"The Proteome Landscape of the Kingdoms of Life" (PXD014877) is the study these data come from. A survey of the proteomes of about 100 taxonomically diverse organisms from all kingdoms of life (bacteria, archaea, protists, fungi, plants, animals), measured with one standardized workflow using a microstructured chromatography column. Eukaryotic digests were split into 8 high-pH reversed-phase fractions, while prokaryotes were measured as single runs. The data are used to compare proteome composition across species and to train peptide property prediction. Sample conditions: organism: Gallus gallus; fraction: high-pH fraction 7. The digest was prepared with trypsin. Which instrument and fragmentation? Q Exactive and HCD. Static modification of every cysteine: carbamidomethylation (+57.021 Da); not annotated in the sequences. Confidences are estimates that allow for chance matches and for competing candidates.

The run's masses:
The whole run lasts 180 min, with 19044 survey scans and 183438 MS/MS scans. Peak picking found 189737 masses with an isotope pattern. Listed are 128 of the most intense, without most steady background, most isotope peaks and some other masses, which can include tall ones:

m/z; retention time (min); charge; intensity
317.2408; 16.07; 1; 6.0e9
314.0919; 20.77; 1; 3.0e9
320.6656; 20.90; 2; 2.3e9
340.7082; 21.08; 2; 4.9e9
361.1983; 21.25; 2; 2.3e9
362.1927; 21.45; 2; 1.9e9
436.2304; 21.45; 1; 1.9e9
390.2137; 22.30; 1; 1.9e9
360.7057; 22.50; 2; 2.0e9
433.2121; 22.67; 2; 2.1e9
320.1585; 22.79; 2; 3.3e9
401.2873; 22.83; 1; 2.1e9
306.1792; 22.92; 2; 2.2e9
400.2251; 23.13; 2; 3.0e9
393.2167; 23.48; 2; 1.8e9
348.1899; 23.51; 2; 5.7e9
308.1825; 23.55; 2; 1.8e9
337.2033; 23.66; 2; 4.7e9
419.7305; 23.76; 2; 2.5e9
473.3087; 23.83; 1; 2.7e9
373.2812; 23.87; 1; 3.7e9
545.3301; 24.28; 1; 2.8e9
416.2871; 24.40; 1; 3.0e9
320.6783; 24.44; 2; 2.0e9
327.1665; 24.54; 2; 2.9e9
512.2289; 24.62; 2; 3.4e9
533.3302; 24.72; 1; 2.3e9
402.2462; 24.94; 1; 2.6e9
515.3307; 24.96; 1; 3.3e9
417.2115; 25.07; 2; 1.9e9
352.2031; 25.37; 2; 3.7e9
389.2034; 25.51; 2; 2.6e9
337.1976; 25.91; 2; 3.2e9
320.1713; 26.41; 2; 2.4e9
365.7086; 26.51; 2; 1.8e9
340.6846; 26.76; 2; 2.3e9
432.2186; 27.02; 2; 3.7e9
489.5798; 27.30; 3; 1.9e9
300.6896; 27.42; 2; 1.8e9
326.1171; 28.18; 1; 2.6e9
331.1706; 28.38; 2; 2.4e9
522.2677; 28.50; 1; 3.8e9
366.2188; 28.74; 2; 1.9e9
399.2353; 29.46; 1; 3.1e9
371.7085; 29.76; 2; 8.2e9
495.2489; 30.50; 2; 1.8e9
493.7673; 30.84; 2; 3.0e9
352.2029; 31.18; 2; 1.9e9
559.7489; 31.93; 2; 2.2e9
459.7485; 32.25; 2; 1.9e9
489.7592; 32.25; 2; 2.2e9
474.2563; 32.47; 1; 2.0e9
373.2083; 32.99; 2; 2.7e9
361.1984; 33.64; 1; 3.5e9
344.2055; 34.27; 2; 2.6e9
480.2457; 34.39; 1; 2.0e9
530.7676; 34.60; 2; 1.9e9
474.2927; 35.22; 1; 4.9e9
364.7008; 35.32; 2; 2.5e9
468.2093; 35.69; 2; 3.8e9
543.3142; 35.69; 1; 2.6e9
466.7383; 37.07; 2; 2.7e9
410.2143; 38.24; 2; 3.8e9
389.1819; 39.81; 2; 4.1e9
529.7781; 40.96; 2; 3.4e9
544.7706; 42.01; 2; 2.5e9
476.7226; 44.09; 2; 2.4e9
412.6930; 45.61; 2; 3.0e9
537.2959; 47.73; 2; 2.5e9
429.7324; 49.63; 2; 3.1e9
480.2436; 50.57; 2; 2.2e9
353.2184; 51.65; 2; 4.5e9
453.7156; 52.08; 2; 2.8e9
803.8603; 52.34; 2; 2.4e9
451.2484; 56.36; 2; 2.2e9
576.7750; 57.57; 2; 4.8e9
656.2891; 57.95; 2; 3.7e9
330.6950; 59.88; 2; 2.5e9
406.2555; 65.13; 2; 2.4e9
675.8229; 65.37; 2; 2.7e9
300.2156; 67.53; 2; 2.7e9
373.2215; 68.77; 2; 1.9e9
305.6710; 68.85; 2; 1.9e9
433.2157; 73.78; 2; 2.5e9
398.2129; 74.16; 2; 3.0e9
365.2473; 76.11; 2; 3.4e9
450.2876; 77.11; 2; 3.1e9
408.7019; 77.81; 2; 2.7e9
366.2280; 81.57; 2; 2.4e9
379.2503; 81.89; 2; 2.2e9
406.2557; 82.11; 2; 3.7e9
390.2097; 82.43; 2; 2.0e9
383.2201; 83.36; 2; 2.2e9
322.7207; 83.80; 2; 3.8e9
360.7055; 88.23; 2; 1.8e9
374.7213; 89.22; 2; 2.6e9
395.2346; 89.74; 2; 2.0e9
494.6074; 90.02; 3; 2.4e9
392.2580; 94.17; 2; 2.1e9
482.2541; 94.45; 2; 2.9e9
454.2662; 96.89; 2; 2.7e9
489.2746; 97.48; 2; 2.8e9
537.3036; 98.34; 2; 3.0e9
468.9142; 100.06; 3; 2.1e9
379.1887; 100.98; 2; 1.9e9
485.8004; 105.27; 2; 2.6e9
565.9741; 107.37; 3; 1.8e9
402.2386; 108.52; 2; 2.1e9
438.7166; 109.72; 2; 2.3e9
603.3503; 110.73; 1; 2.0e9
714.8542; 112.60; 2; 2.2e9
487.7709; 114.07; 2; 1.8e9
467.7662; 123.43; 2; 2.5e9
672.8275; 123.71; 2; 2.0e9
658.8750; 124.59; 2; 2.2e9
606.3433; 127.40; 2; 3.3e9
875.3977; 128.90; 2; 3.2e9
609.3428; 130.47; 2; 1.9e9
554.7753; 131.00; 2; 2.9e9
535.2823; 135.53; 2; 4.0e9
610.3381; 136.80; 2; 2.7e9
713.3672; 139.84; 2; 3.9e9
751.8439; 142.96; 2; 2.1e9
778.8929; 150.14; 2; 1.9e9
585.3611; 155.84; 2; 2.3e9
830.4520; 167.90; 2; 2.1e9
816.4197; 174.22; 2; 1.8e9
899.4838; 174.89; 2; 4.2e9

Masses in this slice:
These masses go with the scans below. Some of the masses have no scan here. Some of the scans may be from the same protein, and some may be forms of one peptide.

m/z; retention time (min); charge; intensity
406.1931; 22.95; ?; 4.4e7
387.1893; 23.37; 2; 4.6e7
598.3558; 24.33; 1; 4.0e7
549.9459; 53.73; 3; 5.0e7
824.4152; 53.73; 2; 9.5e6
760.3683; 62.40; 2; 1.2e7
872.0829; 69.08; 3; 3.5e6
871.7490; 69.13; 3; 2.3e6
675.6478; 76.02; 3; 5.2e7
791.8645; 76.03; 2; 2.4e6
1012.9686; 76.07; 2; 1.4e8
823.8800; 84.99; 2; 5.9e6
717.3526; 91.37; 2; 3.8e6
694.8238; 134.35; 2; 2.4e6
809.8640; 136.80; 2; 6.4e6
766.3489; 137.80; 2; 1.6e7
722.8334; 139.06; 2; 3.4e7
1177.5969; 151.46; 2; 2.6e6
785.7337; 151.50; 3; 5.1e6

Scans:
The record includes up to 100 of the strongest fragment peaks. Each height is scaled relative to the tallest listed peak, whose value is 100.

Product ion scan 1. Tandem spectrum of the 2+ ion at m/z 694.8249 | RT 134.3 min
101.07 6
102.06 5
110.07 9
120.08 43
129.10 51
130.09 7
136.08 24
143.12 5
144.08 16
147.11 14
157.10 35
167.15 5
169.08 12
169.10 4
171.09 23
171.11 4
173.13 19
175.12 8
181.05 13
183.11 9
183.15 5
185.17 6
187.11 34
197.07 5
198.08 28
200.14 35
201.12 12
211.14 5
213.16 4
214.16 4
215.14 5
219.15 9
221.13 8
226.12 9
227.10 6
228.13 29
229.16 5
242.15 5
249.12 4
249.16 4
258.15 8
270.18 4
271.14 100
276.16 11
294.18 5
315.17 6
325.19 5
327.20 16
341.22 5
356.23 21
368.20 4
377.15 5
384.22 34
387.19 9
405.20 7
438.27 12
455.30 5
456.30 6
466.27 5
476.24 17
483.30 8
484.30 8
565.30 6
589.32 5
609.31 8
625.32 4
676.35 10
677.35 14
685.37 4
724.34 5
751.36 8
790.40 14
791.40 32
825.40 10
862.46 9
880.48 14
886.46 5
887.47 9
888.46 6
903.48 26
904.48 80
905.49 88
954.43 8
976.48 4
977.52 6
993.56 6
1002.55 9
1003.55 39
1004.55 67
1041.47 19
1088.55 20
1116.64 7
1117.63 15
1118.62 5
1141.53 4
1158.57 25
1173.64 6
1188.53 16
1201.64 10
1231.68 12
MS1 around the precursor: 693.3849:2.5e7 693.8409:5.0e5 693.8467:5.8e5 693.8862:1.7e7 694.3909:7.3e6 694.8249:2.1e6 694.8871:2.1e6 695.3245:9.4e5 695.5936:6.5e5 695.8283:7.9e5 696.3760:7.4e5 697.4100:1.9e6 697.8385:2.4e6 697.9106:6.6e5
Candidate: VTFSETDWTFR
How sure: 90%
From: Dynein 2 intermediate chain 1 (WDR60, F1NVZ6)
Ion assignments:
175.12,y1
609.31,y4
724.34,y5
825.40,y6
954.43,y7
1041.47,y8
1188.53,y9
201.12,b2
183.11,b2-H2O
173.13,a2
102.06,immonium E
120.08,immonium F

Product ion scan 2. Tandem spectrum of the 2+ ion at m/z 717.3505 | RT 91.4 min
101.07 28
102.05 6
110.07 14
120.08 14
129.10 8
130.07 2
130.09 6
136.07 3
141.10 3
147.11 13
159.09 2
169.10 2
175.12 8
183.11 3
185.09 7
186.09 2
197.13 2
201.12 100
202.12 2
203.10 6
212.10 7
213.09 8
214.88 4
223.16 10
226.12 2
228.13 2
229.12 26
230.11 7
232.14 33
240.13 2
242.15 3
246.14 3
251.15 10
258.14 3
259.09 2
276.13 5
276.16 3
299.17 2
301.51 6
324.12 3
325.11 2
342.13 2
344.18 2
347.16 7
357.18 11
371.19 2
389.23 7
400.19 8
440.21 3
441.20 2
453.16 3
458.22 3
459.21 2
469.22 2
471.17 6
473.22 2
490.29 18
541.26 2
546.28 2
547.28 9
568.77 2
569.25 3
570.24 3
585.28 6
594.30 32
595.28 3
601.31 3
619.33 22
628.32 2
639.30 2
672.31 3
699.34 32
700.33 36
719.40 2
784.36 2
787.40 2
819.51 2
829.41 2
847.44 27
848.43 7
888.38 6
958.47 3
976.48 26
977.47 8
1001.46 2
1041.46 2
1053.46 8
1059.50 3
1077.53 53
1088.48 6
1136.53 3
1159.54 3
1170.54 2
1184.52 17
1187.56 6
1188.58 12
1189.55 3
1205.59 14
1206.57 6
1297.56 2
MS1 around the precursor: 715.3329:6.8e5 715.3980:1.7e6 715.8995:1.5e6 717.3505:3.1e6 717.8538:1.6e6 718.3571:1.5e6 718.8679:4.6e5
Candidate: DIQTEEVETLEK
How sure: 99%
From: Dynein 2 intermediate chain 1 (WDR60, F1NVZ6)
Ion assignments:
147.11,y1
276.16,y2
389.23,y3
490.29,y4
619.33,y5
847.44,y7
976.48,y8
1077.53,y9
1205.59,y10
229.12,b2
357.18,b3
458.22,b4
129.10,y1-H2O
130.09,y1-NH3
258.14,y2-H2O
958.47,y8-H2O
1188.58,y10-NH3
594.30,y10-H2O++
440.21,b4-H2O
441.20,b4-NH3
569.25,b5-H2O
570.24,b5-NH3
201.12,a2
212.10,int. QT-H2O
230.11,int. QT
242.15,int. IQ
259.09,int. EE
344.18,int. ETL
459.21,int. TEEV
101.07,immonium Q
102.05,immonium E

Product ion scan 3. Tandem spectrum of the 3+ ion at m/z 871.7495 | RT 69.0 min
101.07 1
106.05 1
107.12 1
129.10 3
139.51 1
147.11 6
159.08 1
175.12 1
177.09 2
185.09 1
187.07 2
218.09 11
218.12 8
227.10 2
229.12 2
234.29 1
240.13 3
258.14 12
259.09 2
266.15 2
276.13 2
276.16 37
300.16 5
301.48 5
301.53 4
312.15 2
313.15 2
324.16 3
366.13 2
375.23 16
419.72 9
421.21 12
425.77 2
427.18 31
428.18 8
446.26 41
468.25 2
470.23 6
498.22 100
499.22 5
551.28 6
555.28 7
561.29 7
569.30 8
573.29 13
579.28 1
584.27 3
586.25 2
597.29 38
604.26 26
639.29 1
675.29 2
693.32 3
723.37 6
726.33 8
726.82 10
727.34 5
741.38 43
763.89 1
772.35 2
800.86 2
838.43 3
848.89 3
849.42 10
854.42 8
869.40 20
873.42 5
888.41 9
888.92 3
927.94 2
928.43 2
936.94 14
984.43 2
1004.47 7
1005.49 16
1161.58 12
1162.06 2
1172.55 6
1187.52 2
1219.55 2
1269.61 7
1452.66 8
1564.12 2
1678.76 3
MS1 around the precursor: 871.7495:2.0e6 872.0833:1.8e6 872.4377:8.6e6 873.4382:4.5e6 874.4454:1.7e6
Candidate: KEESVPAPPPEPENKDPPAPSQDAS
How sure: 99%
From: Biorientation of chromosomes in cell division 1 (BOD1, A0A8V0XX70)
Ion assignments:
106.05,y1
177.09,y2
604.26,y6
675.29,y7
772.35,y8
869.40,y9
984.43,y10
1452.66,y14
726.82,y14++
1678.76,y16
888.41,y17++
936.94,y18++
258.14,b2
573.29,b5
741.38,b7
838.43,b8
419.72,b8++
468.25,b9++
1161.58,b11
1005.49,b19++
159.08,y2-H2O
586.25,y6-H2O
927.94,y18-H2O++
928.43,y18-NH3++
240.13,b2-H2O
185.09,b3-H2O++
555.28,b5-H2O
723.37,b7-H2O
266.15,int. PAP
313.15,int. PSQ
324.16,int. PPE
421.21,int. PPPE
428.18,int. PSQD
499.22,int. PSQDA
584.27,int. PENKD
101.07,immonium Q

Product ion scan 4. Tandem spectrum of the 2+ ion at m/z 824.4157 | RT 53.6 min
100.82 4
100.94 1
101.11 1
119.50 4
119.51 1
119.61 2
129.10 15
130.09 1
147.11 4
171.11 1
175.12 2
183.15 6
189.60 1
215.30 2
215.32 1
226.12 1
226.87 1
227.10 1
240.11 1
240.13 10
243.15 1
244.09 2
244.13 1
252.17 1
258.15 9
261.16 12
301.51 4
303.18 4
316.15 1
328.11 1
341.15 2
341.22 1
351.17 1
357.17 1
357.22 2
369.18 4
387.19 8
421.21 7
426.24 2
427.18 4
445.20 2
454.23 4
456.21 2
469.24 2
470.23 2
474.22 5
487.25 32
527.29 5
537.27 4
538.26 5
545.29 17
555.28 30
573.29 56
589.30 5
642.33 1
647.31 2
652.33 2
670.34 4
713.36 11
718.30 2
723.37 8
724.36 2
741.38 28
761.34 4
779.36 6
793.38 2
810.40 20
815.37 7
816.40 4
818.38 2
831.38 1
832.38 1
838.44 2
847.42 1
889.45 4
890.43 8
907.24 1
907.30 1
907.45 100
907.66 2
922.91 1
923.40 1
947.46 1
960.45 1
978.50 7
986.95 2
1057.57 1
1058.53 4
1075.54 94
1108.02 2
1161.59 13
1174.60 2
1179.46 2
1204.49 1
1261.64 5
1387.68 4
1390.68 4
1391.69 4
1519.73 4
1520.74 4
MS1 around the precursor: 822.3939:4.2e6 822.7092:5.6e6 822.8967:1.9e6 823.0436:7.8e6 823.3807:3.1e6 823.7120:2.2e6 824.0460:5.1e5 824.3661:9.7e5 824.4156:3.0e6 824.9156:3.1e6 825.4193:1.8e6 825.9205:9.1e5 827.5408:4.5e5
Against scan 3, the neutral mass is about 965.41 Da lighter. Recurring here: that scan's b2, b5, b7, b8 and b11. Moved by the same mass, divided by the ion's charge: scan 3's y14 to 487.25 (y4 here), y16 to 713.36 (y6 here), y18++ to 454.23 (y8++ here).
Candidate: KEESVPAPPPEPENK
How sure: 99%
From: Biorientation of chromosomes in cell division 1 (BOD1, A0A8V0XX70)
Ion assignments:
147.11,y1
261.16,y2
487.25,y4
713.36,y6
810.40,y7
907.45,y8
454.23,y8++
978.50,y9
1075.54,y10
1174.60,y11
1261.64,y12
1390.68,y13
1519.73,y14
258.15,b2
387.19,b3
474.22,b4
573.29,b5
670.34,b6
741.38,b7
838.44,b8
1161.59,b11
1387.68,b13
129.10,y1-H2O
130.09,y1-NH3
243.15,y2-H2O
244.13,y2-NH3
469.24,y4-H2O
470.23,y4-NH3
793.38,y7-NH3
889.45,y8-H2O
890.43,y8-NH3
1058.53,y10-NH3
240.13,b2-H2O
369.18,b3-H2O
456.21,b4-H2O
555.28,b5-H2O
652.33,b6-H2O
723.37,b7-H2O
724.36,b7-NH3
101.11,a1
545.29,a5
227.10,int. PE
244.09,int. EN
316.15,int. ESV
341.15,int. PEN
421.21,int. PPPE
445.20,int. EESV
589.30,int. PAPPPE
647.31,int. PPPEPE
1391.69,y13 iso1
1520.74,y14 iso1

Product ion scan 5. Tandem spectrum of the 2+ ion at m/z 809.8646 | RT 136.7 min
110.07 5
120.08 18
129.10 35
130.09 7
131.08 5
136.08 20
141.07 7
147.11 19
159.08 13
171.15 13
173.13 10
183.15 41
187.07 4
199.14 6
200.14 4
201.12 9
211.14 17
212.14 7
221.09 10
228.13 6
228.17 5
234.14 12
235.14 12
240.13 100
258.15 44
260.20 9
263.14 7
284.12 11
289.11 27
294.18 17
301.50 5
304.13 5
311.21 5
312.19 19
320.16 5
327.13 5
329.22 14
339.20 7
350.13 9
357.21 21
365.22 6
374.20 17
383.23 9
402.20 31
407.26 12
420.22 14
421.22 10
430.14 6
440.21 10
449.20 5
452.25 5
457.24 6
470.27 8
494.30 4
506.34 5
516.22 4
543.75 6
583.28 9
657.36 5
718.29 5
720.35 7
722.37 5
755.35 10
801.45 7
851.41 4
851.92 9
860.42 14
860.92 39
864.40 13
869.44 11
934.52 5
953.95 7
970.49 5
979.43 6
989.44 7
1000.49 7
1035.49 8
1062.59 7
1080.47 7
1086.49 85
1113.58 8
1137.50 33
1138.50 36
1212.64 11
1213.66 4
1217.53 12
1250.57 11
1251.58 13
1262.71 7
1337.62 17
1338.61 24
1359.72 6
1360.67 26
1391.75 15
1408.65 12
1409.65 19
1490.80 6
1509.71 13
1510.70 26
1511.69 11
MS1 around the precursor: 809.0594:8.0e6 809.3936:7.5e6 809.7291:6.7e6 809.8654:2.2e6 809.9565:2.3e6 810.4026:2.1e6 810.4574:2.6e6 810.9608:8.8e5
Candidate: SSNLMPGCDYSLFK
How sure: 99%
From: Eukaryotic translation initiation factor 4E (EIF4E, A0A8V0XDG8)
Ion assignments:
147.11,y1
294.18,y2
407.26,y3
494.30,y4
657.36,y5
989.44,y8
1086.49,y9
543.75,y9++
1217.53,y10
289.11,b3
402.20,b4
129.10,y1-H2O
130.09,y1-NH3
516.22,b5-NH3
374.20,a4
430.14,int. PGCD
120.08,immonium F
136.08,immonium Y

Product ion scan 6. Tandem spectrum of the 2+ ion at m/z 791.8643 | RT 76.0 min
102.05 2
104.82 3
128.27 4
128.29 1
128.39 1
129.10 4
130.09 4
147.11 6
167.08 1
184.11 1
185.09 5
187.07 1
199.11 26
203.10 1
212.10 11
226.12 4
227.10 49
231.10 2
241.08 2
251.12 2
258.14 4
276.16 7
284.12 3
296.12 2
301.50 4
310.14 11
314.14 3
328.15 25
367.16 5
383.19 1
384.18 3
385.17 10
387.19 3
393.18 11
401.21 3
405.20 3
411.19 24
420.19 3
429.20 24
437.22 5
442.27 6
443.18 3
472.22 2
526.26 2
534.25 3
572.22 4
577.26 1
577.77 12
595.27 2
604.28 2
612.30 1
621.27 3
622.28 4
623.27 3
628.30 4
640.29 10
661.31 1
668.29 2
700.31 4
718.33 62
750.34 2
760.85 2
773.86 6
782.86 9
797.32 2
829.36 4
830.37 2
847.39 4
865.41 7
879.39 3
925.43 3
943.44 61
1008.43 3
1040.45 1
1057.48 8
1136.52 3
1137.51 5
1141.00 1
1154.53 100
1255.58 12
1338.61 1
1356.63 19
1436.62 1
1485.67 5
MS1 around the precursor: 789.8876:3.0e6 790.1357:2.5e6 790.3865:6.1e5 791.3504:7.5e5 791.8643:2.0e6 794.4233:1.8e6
Candidate: PETTPNPQPSEEEK
How sure: 99%
From: Eukaryotic translation initiation factor 4E (EIF4E, A0A8V0XDG8)
Ion assignments:
147.11,y1
276.16,y2
405.20,y3
534.25,y4
621.27,y5
718.33,y6
943.44,y8
472.22,y8++
1057.48,y9
1154.53,y10
577.77,y10++
1255.58,y11
628.30,y11++
1356.63,y12
1485.67,y13
227.10,b2
328.15,b3
429.20,b4
526.26,b5
640.29,b6
865.41,b8
1436.62,b13
129.10,y1-H2O
130.09,y1-NH3
258.14,y2-H2O
387.19,y3-H2O
829.36,y7-NH3
925.43,y8-H2O
1040.45,y9-NH3
1136.52,y10-H2O
1137.51,y10-NH3
310.14,b3-H2O
411.19,b4-H2O
622.28,b6-H2O
623.27,b6-NH3
199.11,a2
401.21,a4
612.30,a6
782.86,precursor-H2O++
167.08,int. PS-H2O
184.11,int. PN-CO
185.09,int. PS
203.10,int. TT
212.10,int. PN
226.12,int. PQ
231.10,int. ET
296.12,int. PSE-H2O
314.14,int. PSE
437.22,int. PNPQ
443.18,int. PSEE
572.22,int. PSEEE
668.29,int. PQPSEE
102.05,immonium E

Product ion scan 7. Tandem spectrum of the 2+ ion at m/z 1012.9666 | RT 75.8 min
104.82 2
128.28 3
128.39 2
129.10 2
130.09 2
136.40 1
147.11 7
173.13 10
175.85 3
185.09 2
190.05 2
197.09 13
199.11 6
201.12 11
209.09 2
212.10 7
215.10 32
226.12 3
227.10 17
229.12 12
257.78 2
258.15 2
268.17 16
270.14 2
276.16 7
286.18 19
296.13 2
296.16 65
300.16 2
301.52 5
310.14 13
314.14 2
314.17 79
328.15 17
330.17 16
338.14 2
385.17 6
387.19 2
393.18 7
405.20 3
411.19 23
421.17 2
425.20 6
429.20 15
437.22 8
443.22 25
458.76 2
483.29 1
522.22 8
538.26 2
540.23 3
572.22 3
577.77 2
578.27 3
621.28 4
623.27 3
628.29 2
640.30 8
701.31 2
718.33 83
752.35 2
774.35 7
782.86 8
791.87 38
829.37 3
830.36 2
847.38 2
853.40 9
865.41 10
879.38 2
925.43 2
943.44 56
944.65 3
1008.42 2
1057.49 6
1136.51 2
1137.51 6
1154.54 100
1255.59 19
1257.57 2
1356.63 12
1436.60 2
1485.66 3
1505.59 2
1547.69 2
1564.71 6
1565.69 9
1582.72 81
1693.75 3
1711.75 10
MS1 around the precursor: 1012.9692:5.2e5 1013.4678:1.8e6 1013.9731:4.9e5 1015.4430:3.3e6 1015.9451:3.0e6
Relative to scan 6, this peptide measures about 442.20 Da heavier. Shared peaks include scan 6's y8, y9, y10, y10++, y11, y11++, y12 and y13.
Candidate: (ac)-ATVEPETTPNPQPSEEEK
How sure: 99%
From: Eukaryotic translation initiation factor 4E (EIF4E, A0A8V0XDG8)
Ion assignments:
147.11,y1
276.16,y2
405.20,y3
621.28,y5
718.33,y6
943.44,y8
1057.49,y9
1154.54,y10
577.77,y10++
1255.59,y11
628.29,y11++
1356.63,y12
1485.66,y13
1582.72,y14
791.87,y14++
1711.75,y15
215.10,b2
314.17,b3
443.22,b4
129.10,y1-H2O
130.09,y1-NH3
258.15,y2-H2O
387.19,y3-H2O
701.31,y6-NH3
925.43,y8-H2O
1136.51,y10-H2O
1137.51,y10-NH3
1564.71,y14-H2O
1565.69,y14-NH3
782.86,y14-H2O++
1693.75,y15-H2O
847.38,y15-H2O++
197.09,b2-H2O
296.16,b3-H2O
425.20,b4-H2O
752.35,b7-H2O
853.40,b8-H2O
286.18,a3
173.13,int. TV-CO
185.09,int. PS
199.11,int. TP
201.12,int. TV
209.09,int. EP-H2O
212.10,int. PN
226.12,int. PQ
227.10,int. EP
229.12,int. VE
300.16,int. TTP
310.14,int. PET-H2O
328.15,int. PET
330.17,int. TVE
429.20,int. PETT
437.22,int. PNPQ
572.22,int. PSEEE
640.30,int. PETTPN
578.27,y10++ iso1

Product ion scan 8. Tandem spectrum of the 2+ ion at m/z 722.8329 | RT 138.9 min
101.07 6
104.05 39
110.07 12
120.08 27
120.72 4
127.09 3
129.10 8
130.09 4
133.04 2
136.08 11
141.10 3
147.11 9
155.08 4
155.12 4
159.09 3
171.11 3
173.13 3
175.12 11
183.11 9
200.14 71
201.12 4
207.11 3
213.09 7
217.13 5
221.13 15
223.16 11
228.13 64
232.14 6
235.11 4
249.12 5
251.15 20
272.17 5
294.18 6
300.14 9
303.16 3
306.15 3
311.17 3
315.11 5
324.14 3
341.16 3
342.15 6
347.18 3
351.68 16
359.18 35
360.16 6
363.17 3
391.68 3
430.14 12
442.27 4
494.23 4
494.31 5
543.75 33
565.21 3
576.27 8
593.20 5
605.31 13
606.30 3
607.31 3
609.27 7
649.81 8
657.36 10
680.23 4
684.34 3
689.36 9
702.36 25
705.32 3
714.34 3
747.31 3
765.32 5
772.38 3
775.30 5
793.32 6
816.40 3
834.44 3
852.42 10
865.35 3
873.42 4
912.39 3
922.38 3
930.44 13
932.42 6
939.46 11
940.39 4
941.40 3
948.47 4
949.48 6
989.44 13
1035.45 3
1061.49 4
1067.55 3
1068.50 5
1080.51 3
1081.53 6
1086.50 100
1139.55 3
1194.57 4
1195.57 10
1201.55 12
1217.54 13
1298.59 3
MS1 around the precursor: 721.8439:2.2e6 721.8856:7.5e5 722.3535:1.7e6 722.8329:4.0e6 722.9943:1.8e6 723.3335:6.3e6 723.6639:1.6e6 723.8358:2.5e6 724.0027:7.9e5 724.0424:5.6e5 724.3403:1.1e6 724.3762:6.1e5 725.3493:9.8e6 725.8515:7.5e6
Compared with scan 5, this peptide measures about 174.06 Da lighter. The peaks in common include that scan's y1, y2, y5, y8, y9, y9++ and y10. Moved by the same mass: that scan's b4 to 228.13 (b2 here).
Candidate: NLMPGCDYSLFK
How sure: 99%
From: Eukaryotic translation initiation factor 4E (EIF4E, A0A8V0XDG8)
Ion assignments:
147.11,y1
294.18,y2
657.36,y5
772.38,y6
932.42,y7
989.44,y8
1086.50,y9
543.75,y9++
1217.54,y10
609.27,y10++
228.13,b2
359.18,b3
129.10,y1-H2O
130.09,y1-NH3
341.16,b3-H2O
342.15,b3-NH3
200.14,a2
127.09,int. PG-CO
155.08,int. PG
173.13,int. SL-CO
183.11,int. SL-H2O
201.12,int. SL
315.11,int. PGC
430.14,int. PGCD
593.20,int. PGCDY
680.23,int. PGCDYS
104.05,immonium M
120.08,immonium F
133.04,immonium C(cam)
136.08,immonium Y

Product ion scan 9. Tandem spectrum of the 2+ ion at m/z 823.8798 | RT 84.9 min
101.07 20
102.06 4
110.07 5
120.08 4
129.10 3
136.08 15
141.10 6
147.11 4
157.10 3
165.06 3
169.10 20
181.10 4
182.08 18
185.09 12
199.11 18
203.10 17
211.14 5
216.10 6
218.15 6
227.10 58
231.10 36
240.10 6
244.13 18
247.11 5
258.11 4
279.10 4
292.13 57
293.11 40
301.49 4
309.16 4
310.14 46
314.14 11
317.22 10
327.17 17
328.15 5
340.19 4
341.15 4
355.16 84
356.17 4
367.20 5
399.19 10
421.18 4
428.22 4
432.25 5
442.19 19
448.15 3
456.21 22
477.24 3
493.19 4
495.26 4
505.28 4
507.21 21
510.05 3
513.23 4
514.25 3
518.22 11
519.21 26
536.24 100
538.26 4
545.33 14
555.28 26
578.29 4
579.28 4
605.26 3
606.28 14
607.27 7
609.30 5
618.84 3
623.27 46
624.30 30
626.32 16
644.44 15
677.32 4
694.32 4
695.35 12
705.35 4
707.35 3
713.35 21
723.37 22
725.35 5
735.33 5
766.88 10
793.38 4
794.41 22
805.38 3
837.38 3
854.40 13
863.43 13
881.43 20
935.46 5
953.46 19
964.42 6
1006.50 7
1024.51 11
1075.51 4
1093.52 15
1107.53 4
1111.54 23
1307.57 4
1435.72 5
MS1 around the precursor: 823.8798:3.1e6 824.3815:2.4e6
Candidate: TEPAPTQEVASPEQY
How sure: 99%
From: Eukaryotic translation initiation factor 4E (EIF4E, A0A8V0XDG8)
Ion assignments:
182.08,y1
310.14,y2
536.24,y4
623.27,y5
793.38,y7
231.10,b2
328.15,b3
399.19,b4
725.35,b7
854.40,b8
953.46,b9
1024.51,b10
1111.54,b11
292.13,y2-H2O
293.11,y2-NH3
421.18,y3-H2O
518.22,y4-H2O
519.21,y4-NH3
605.26,y5-H2O
579.28,b6-H2O
707.35,b7-H2O
935.46,b9-H2O
1006.50,b10-H2O
1093.52,b11-H2O
203.10,a2
309.16,int. PTQ-H2O
314.14,int. SPE
327.17,int. PTQ
355.16,int. PEQ
367.20,int. PAPT
428.22,int. QEVA
442.19,int. SPEQ
555.28,int. PTQEV
624.30,int. PAPTQE
626.32,int. PTQEVA
101.07,immonium Q
102.06,immonium E
136.08,immonium Y

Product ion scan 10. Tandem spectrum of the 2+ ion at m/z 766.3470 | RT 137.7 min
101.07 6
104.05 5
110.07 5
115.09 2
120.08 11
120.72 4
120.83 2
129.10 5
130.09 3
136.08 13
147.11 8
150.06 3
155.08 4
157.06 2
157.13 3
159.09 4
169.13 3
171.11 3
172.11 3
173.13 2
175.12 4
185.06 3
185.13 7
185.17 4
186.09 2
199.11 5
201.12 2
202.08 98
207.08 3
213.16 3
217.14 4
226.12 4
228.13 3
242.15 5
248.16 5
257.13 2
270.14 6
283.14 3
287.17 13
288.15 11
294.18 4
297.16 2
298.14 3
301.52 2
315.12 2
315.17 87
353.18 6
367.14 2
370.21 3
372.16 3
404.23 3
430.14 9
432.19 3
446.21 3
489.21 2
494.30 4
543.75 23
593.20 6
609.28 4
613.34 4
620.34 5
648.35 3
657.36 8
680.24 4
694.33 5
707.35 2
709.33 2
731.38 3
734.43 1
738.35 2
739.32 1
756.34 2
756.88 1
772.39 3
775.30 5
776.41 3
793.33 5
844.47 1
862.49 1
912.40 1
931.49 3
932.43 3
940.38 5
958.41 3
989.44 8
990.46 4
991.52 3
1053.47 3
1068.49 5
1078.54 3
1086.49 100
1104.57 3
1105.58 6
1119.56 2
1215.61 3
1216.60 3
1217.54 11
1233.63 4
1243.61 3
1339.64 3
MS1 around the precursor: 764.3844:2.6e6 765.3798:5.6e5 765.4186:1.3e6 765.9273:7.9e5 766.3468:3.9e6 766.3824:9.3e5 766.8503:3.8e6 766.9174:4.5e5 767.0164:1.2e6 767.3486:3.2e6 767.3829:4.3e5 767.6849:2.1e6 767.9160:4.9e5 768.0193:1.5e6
Compared with scan 8, the neutral mass is about 87.03 Da heavier. Recurring here: scan 8's y5, y6, y7, y8, y9, y9++, y10 and y10++. Moved by the same mass: scan 8's b2 to 315.17 (b3 here), b3 to 446.21 (b4 here).
Candidate: SNLMPGCDYSLFK
How sure: 99%
From: Eukaryotic translation initiation factor 4E (EIF4E, A0A8V0XDG8)
Ion assignments:
147.11,y1
294.18,y2
494.30,y4
657.36,y5
772.39,y6
932.43,y7
989.44,y8
1086.49,y9
543.75,y9++
1217.54,y10
609.28,y10++
202.08,b2
315.17,b3
446.21,b4
129.10,y1-H2O
130.09,y1-NH3
1068.49,y9-H2O
185.06,b2-NH3
297.16,b3-H2O
298.14,b3-NH3
287.17,a3
155.08,int. PG
173.13,int. SL-CO
201.12,int. SL
228.13,int. NL
430.14,int. PGCD
593.20,int. PGCDY
680.24,int. PGCDYS
104.05,immonium M
120.08,immonium F
136.08,immonium Y

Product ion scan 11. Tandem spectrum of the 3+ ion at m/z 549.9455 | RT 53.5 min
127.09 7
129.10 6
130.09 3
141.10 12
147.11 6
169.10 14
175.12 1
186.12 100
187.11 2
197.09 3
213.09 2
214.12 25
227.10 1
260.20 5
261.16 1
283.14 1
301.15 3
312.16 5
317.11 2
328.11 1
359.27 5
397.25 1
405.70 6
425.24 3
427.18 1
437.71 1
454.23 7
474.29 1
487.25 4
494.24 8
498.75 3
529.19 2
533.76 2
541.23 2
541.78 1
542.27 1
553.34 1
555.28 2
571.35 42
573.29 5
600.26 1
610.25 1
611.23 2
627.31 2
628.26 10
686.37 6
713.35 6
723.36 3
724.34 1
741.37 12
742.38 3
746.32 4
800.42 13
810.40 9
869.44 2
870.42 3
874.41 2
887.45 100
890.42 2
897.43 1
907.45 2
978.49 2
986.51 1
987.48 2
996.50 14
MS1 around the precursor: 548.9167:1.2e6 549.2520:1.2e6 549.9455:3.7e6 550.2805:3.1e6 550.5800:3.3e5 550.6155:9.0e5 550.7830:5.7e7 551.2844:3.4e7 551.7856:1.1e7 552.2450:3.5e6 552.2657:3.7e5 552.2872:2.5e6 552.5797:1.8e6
Same neutral mass as scan 4, at another charge and at about the same time. Recurring here: scan 4's y1, y2, y4, y6, y7, y8, y8++ and y9.
Candidate: KEESVPAPPPEPENK
How sure: 90%
From: Biorientation of chromosomes in cell division 1 (BOD1, A0A8V0XX70)
Ion assignments:
147.11,y1
261.16,y2
487.25,y4
713.35,y6
810.40,y7
405.70,y7++
907.45,y8
454.23,y8++
978.49,y9
573.29,b5
129.10,y1-H2O
130.09,y1-NH3
890.42,y8-NH3
555.28,b5-H2O
723.36,b7-H2O

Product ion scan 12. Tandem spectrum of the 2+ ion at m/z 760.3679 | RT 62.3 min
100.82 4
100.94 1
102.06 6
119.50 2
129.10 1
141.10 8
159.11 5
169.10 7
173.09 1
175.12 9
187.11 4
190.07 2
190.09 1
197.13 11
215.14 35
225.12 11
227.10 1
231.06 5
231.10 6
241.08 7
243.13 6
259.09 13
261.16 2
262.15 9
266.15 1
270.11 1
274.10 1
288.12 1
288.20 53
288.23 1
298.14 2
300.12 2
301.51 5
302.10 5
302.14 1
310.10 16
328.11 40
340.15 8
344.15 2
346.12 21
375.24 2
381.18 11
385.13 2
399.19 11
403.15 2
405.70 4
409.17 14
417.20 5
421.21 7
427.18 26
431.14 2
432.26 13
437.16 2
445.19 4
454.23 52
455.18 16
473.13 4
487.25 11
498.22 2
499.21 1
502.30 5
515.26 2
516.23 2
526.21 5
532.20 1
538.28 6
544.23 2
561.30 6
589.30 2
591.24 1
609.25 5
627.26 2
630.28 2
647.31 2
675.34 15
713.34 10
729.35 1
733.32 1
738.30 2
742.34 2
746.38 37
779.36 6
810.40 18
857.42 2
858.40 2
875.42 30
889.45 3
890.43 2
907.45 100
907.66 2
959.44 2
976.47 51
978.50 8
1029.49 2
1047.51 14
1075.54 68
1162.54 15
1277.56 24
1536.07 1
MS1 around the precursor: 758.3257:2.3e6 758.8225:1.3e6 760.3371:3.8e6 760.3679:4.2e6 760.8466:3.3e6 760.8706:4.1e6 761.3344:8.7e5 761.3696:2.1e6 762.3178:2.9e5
Compared with scan 11, the neutral mass is about 128.09 Da lighter. Recurring here: that scan's y2, y4, y6, y7, y7++, y8 and y8++. Moved by the same mass: scan 11's b5 to 445.19 (b4 here).
Candidate: EESVPAPPPEPENK
How sure: 99%
From: Biorientation of chromosomes in cell division 1 (BOD1, A0A8V0XX70)
Ion assignments:
261.16,y2
487.25,y4
713.34,y6
810.40,y7
405.70,y7++
907.45,y8
454.23,y8++
1075.54,y10
538.28,y10++
259.09,b2
346.12,b3
445.19,b4
129.10,y1-H2O
889.45,y8-H2O
890.43,y8-NH3
241.08,b2-H2O
328.11,b3-H2O
427.18,b4-H2O
102.06,a1
231.10,a2
417.20,a4
141.10,int. PA-CO
159.11,int. SV-CO
169.10,int. PA
187.11,int. SV
197.13,int. VP
227.10,int. PE
266.15,int. PAP
421.21,int. PPPE
589.30,int. PAPPPE
647.31,int. PPPEPE
Looks chimeric with: ELDDATEANEGLSR/2 at m/z 760.35, with y1 175.12, b2 243.13, y2 262.15, y3 375.24, y4 432.26, b5 544.23, y5 561.30, y6 675.34, y7 746.38, y8 875.42, y9 976.47, y10 1047.51, y11 1162.54, y12 1277.56

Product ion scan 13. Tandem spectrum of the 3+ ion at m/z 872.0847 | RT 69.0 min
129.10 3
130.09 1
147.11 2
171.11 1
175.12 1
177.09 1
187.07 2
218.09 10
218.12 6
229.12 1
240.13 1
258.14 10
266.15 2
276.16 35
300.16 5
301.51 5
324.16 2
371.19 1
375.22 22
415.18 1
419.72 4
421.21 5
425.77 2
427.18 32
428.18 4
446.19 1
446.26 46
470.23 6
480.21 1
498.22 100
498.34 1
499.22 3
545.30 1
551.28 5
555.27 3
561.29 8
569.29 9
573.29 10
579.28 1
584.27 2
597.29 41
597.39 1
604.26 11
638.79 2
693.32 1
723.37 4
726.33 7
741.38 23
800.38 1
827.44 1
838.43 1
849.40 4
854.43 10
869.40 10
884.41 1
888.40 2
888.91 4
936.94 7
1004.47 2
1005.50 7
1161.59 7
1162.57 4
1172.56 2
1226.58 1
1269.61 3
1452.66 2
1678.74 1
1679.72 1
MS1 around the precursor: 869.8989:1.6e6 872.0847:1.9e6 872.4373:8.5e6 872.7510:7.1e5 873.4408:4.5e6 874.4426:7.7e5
Candidate: KEESVPAPPPEPENKDPPAPSQDAS picked at isotope +1
How sure: 90%
From: Biorientation of chromosomes in cell division 1 (BOD1, A0A8V0XX70)
Ion assignments:
177.09,y2
604.26,y6
869.40,y9
1226.58,y12
1452.66,y14
1678.74,y16
888.40,y17++
936.94,y18++
258.14,b2
573.29,b5
741.38,b7
371.19,b7++
838.43,b8
419.72,b8++
1161.59,b11
1005.50,b19++
240.13,b2-H2O
555.27,b5-H2O
723.37,b7-H2O
545.30,a5
266.15,int. PAP
324.16,int. PPE
421.21,int. PPPE
428.18,int. PSQD
499.22,int. PSQDA
584.27,int. PENKD

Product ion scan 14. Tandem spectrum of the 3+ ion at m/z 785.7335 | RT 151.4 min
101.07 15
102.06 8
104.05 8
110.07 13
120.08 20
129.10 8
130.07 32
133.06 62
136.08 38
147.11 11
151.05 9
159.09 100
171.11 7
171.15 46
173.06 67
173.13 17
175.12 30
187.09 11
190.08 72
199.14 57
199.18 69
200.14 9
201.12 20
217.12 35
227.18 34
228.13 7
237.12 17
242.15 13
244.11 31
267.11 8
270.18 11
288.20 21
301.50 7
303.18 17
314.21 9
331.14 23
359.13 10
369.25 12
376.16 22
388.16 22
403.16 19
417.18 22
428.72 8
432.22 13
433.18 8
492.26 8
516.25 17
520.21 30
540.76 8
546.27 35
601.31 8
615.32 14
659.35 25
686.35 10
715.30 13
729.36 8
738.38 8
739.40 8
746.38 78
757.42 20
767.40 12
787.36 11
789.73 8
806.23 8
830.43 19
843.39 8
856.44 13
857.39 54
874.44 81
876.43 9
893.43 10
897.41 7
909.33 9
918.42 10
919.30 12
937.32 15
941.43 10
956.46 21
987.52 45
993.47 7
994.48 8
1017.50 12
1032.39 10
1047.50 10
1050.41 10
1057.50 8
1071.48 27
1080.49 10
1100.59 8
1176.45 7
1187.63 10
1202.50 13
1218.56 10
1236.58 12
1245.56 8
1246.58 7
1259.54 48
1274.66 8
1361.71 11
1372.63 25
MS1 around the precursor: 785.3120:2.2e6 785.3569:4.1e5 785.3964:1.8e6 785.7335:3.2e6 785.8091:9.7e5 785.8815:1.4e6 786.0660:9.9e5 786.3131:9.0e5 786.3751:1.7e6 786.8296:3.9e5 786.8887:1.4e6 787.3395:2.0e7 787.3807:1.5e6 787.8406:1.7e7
Candidate: LISATDTQYSSSLLQSLNEQR picked at isotope +1
How sure: 99%
From: Transcriptional regulator Kaiso (ZBTB33, A0A8V0YNX0)
Ion assignments:
175.12,y1
303.18,y2
432.22,y3
546.27,y4
659.35,y5
746.38,y6
874.44,y7
987.52,y8
1100.59,y9
1187.63,y10
1274.66,y11
1361.71,y12
227.18,b2
314.21,b3
601.31,b6
830.43,b8
729.36,y6-NH3
856.44,y7-H2O
428.72,y7-H2O++
1236.58,b12-H2O
199.18,a2
101.07,immonium Q
102.06,immonium E
136.08,immonium Y

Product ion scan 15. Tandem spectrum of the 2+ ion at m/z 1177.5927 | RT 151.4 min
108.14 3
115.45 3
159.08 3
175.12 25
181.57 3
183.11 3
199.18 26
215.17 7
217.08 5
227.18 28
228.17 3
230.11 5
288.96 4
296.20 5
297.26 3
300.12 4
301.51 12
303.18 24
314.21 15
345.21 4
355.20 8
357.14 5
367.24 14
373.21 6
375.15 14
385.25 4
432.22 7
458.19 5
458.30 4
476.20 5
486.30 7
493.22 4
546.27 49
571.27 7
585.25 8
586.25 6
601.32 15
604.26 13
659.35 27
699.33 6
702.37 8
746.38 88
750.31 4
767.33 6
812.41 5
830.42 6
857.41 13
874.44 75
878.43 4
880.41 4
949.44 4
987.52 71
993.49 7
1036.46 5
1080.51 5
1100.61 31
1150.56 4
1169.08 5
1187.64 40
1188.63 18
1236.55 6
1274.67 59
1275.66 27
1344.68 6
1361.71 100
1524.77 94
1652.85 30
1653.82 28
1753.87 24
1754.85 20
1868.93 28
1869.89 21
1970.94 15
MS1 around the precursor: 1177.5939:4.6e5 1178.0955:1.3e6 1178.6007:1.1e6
Candidate: LISATDTQYSSSLLQSLNEQR
How sure: 99%
From: Transcriptional regulator Kaiso (ZBTB33, A0A8V0YNX0)
Ion assignments:
175.12,y1
303.18,y2
432.22,y3
546.27,y4
659.35,y5
746.38,y6
874.44,y7
987.52,y8
1100.61,y9
1187.64,y10
1274.67,y11
1361.71,y12
1524.77,y13
1652.85,y14
1753.87,y15
1868.93,y16
227.18,b2
314.21,b3
385.25,b4
486.30,b5
601.32,b6
702.37,b7
830.42,b8
993.49,b9
1080.51,b10
857.41,y7-NH3
1344.68,y12-NH3
296.20,b3-H2O
367.24,b4-H2O
812.41,b8-H2O
199.18,a2
458.30,a5
1169.08,precursor-NH3++
159.08,int. SA
230.11,int. TQ
373.21,int. ISAT
375.15,int. SATD

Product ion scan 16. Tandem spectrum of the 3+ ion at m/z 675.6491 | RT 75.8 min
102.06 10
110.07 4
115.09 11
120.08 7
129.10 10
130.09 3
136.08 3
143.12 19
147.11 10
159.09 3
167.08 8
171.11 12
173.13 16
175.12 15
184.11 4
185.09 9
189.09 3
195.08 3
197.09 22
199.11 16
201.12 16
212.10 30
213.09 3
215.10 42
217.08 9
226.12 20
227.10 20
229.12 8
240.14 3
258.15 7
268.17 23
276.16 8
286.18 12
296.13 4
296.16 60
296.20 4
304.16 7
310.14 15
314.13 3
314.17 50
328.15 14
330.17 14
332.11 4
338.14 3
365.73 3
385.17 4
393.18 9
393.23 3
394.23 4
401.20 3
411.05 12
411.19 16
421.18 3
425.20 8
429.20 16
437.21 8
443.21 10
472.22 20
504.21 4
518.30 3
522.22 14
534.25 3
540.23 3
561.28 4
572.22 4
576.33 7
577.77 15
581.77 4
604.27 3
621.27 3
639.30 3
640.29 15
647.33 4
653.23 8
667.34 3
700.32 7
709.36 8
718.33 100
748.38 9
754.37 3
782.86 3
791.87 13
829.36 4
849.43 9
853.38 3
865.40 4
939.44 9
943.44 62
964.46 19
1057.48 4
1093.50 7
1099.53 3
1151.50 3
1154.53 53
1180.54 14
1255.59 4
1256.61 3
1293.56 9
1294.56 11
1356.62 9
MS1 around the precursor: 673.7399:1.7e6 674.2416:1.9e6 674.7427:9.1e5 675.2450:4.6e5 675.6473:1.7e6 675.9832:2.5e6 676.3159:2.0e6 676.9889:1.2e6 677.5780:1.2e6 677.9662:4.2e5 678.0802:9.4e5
The same neutral mass as scan 7, at another charge and at about the same time. The peaks in common include that scan's y6, y8, y9, y10, y10++, y11, y12 and y14++.
Candidate: (ac)-ATVEPETTPNPQPSEEEK
How sure: 99%
From: Eukaryotic translation initiation factor 4E (EIF4E, A0A8V0XDG8)
Ion assignments:
147.11,y1
276.16,y2
621.27,y5
718.33,y6
943.44,y8
472.22,y8++
1057.48,y9
1154.53,y10
577.77,y10++
1255.59,y11
1356.62,y12
791.87,y14++
215.10,b2
314.17,b3
443.21,b4
129.10,y1-H2O
130.09,y1-NH3
258.15,y2-H2O
700.32,y6-H2O
829.36,y7-NH3
782.86,y14-H2O++
197.09,b2-H2O
296.16,b3-H2O
425.20,b4-H2O
286.18,a3
167.08,int. PS-H2O
171.11,int. TP-CO
173.13,int. TV-CO
184.11,int. PN-CO
185.09,int. PS
189.09,int. SE-CO
199.11,int. TP
201.12,int. TV
212.10,int. PN
217.08,int. SE
226.12,int. PQ
227.10,int. EP
229.12,int. VE
296.13,int. PSE-H2O
310.14,int. PET-H2O
314.13,int. PSE
328.15,int. PET
330.17,int. TVE
429.20,int. PETT
437.21,int. PNPQ
572.22,int. PSEEE
640.29,int. PETTPN
102.06,immonium E

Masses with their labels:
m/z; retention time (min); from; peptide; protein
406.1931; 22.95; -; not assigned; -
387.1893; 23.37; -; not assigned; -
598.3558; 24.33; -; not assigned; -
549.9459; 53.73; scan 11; KEESVPAPPPEPENK; BOD1
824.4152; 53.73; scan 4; KEESVPAPPPEPENK; BOD1
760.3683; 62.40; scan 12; EESVPAPPPEPENK; BOD1
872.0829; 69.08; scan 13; KEESVPAPPPEPENKDPPAPSQDAS picked at isotope +1; BOD1
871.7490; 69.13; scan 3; KEESVPAPPPEPENKDPPAPSQDAS; BOD1
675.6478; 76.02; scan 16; (ac)-ATVEPETTPNPQPSEEEK; EIF4E
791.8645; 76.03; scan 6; PETTPNPQPSEEEK; EIF4E
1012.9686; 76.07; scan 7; (ac)-ATVEPETTPNPQPSEEEK; EIF4E
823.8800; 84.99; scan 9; TEPAPTQEVASPEQY; EIF4E
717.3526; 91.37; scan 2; DIQTEEVETLEK; WDR60
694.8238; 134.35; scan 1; VTFSETDWTFR; WDR60
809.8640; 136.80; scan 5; SSNLMPGCDYSLFK; EIF4E
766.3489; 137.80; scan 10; SNLMPGCDYSLFK; EIF4E
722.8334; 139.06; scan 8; NLMPGCDYSLFK; EIF4E
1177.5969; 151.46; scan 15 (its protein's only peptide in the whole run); LISATDTQYSSSLLQSLNEQR; ZBTB33 (rests on one peptide)
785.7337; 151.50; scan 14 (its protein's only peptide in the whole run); LISATDTQYSSSLLQSLNEQR picked at isotope +1; ZBTB33 (rests on one peptide)

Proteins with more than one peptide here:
- Scans 1 and 2: 2 peptides of Dynein 2 intermediate chain 1 (WDR60, F1NVZ6). These scans cover residues 512-523 and 707-717 of its 1027 residues.
- Scans 3, 4, 11, 12 and 13: 3 peptides of Biorientation of chromosomes in cell division 1 (BOD1, A0A8V0XX70). These scans cover residues 163-187 of its 187 residues.
- Scans 5, 6, 7, 8, 9, 10 and 16: 6 peptides of Eukaryotic translation initiation factor 4E (EIF4E, A0A8V0XDG8). These scans cover residues 2-34 and 82-95 of its 216 residues.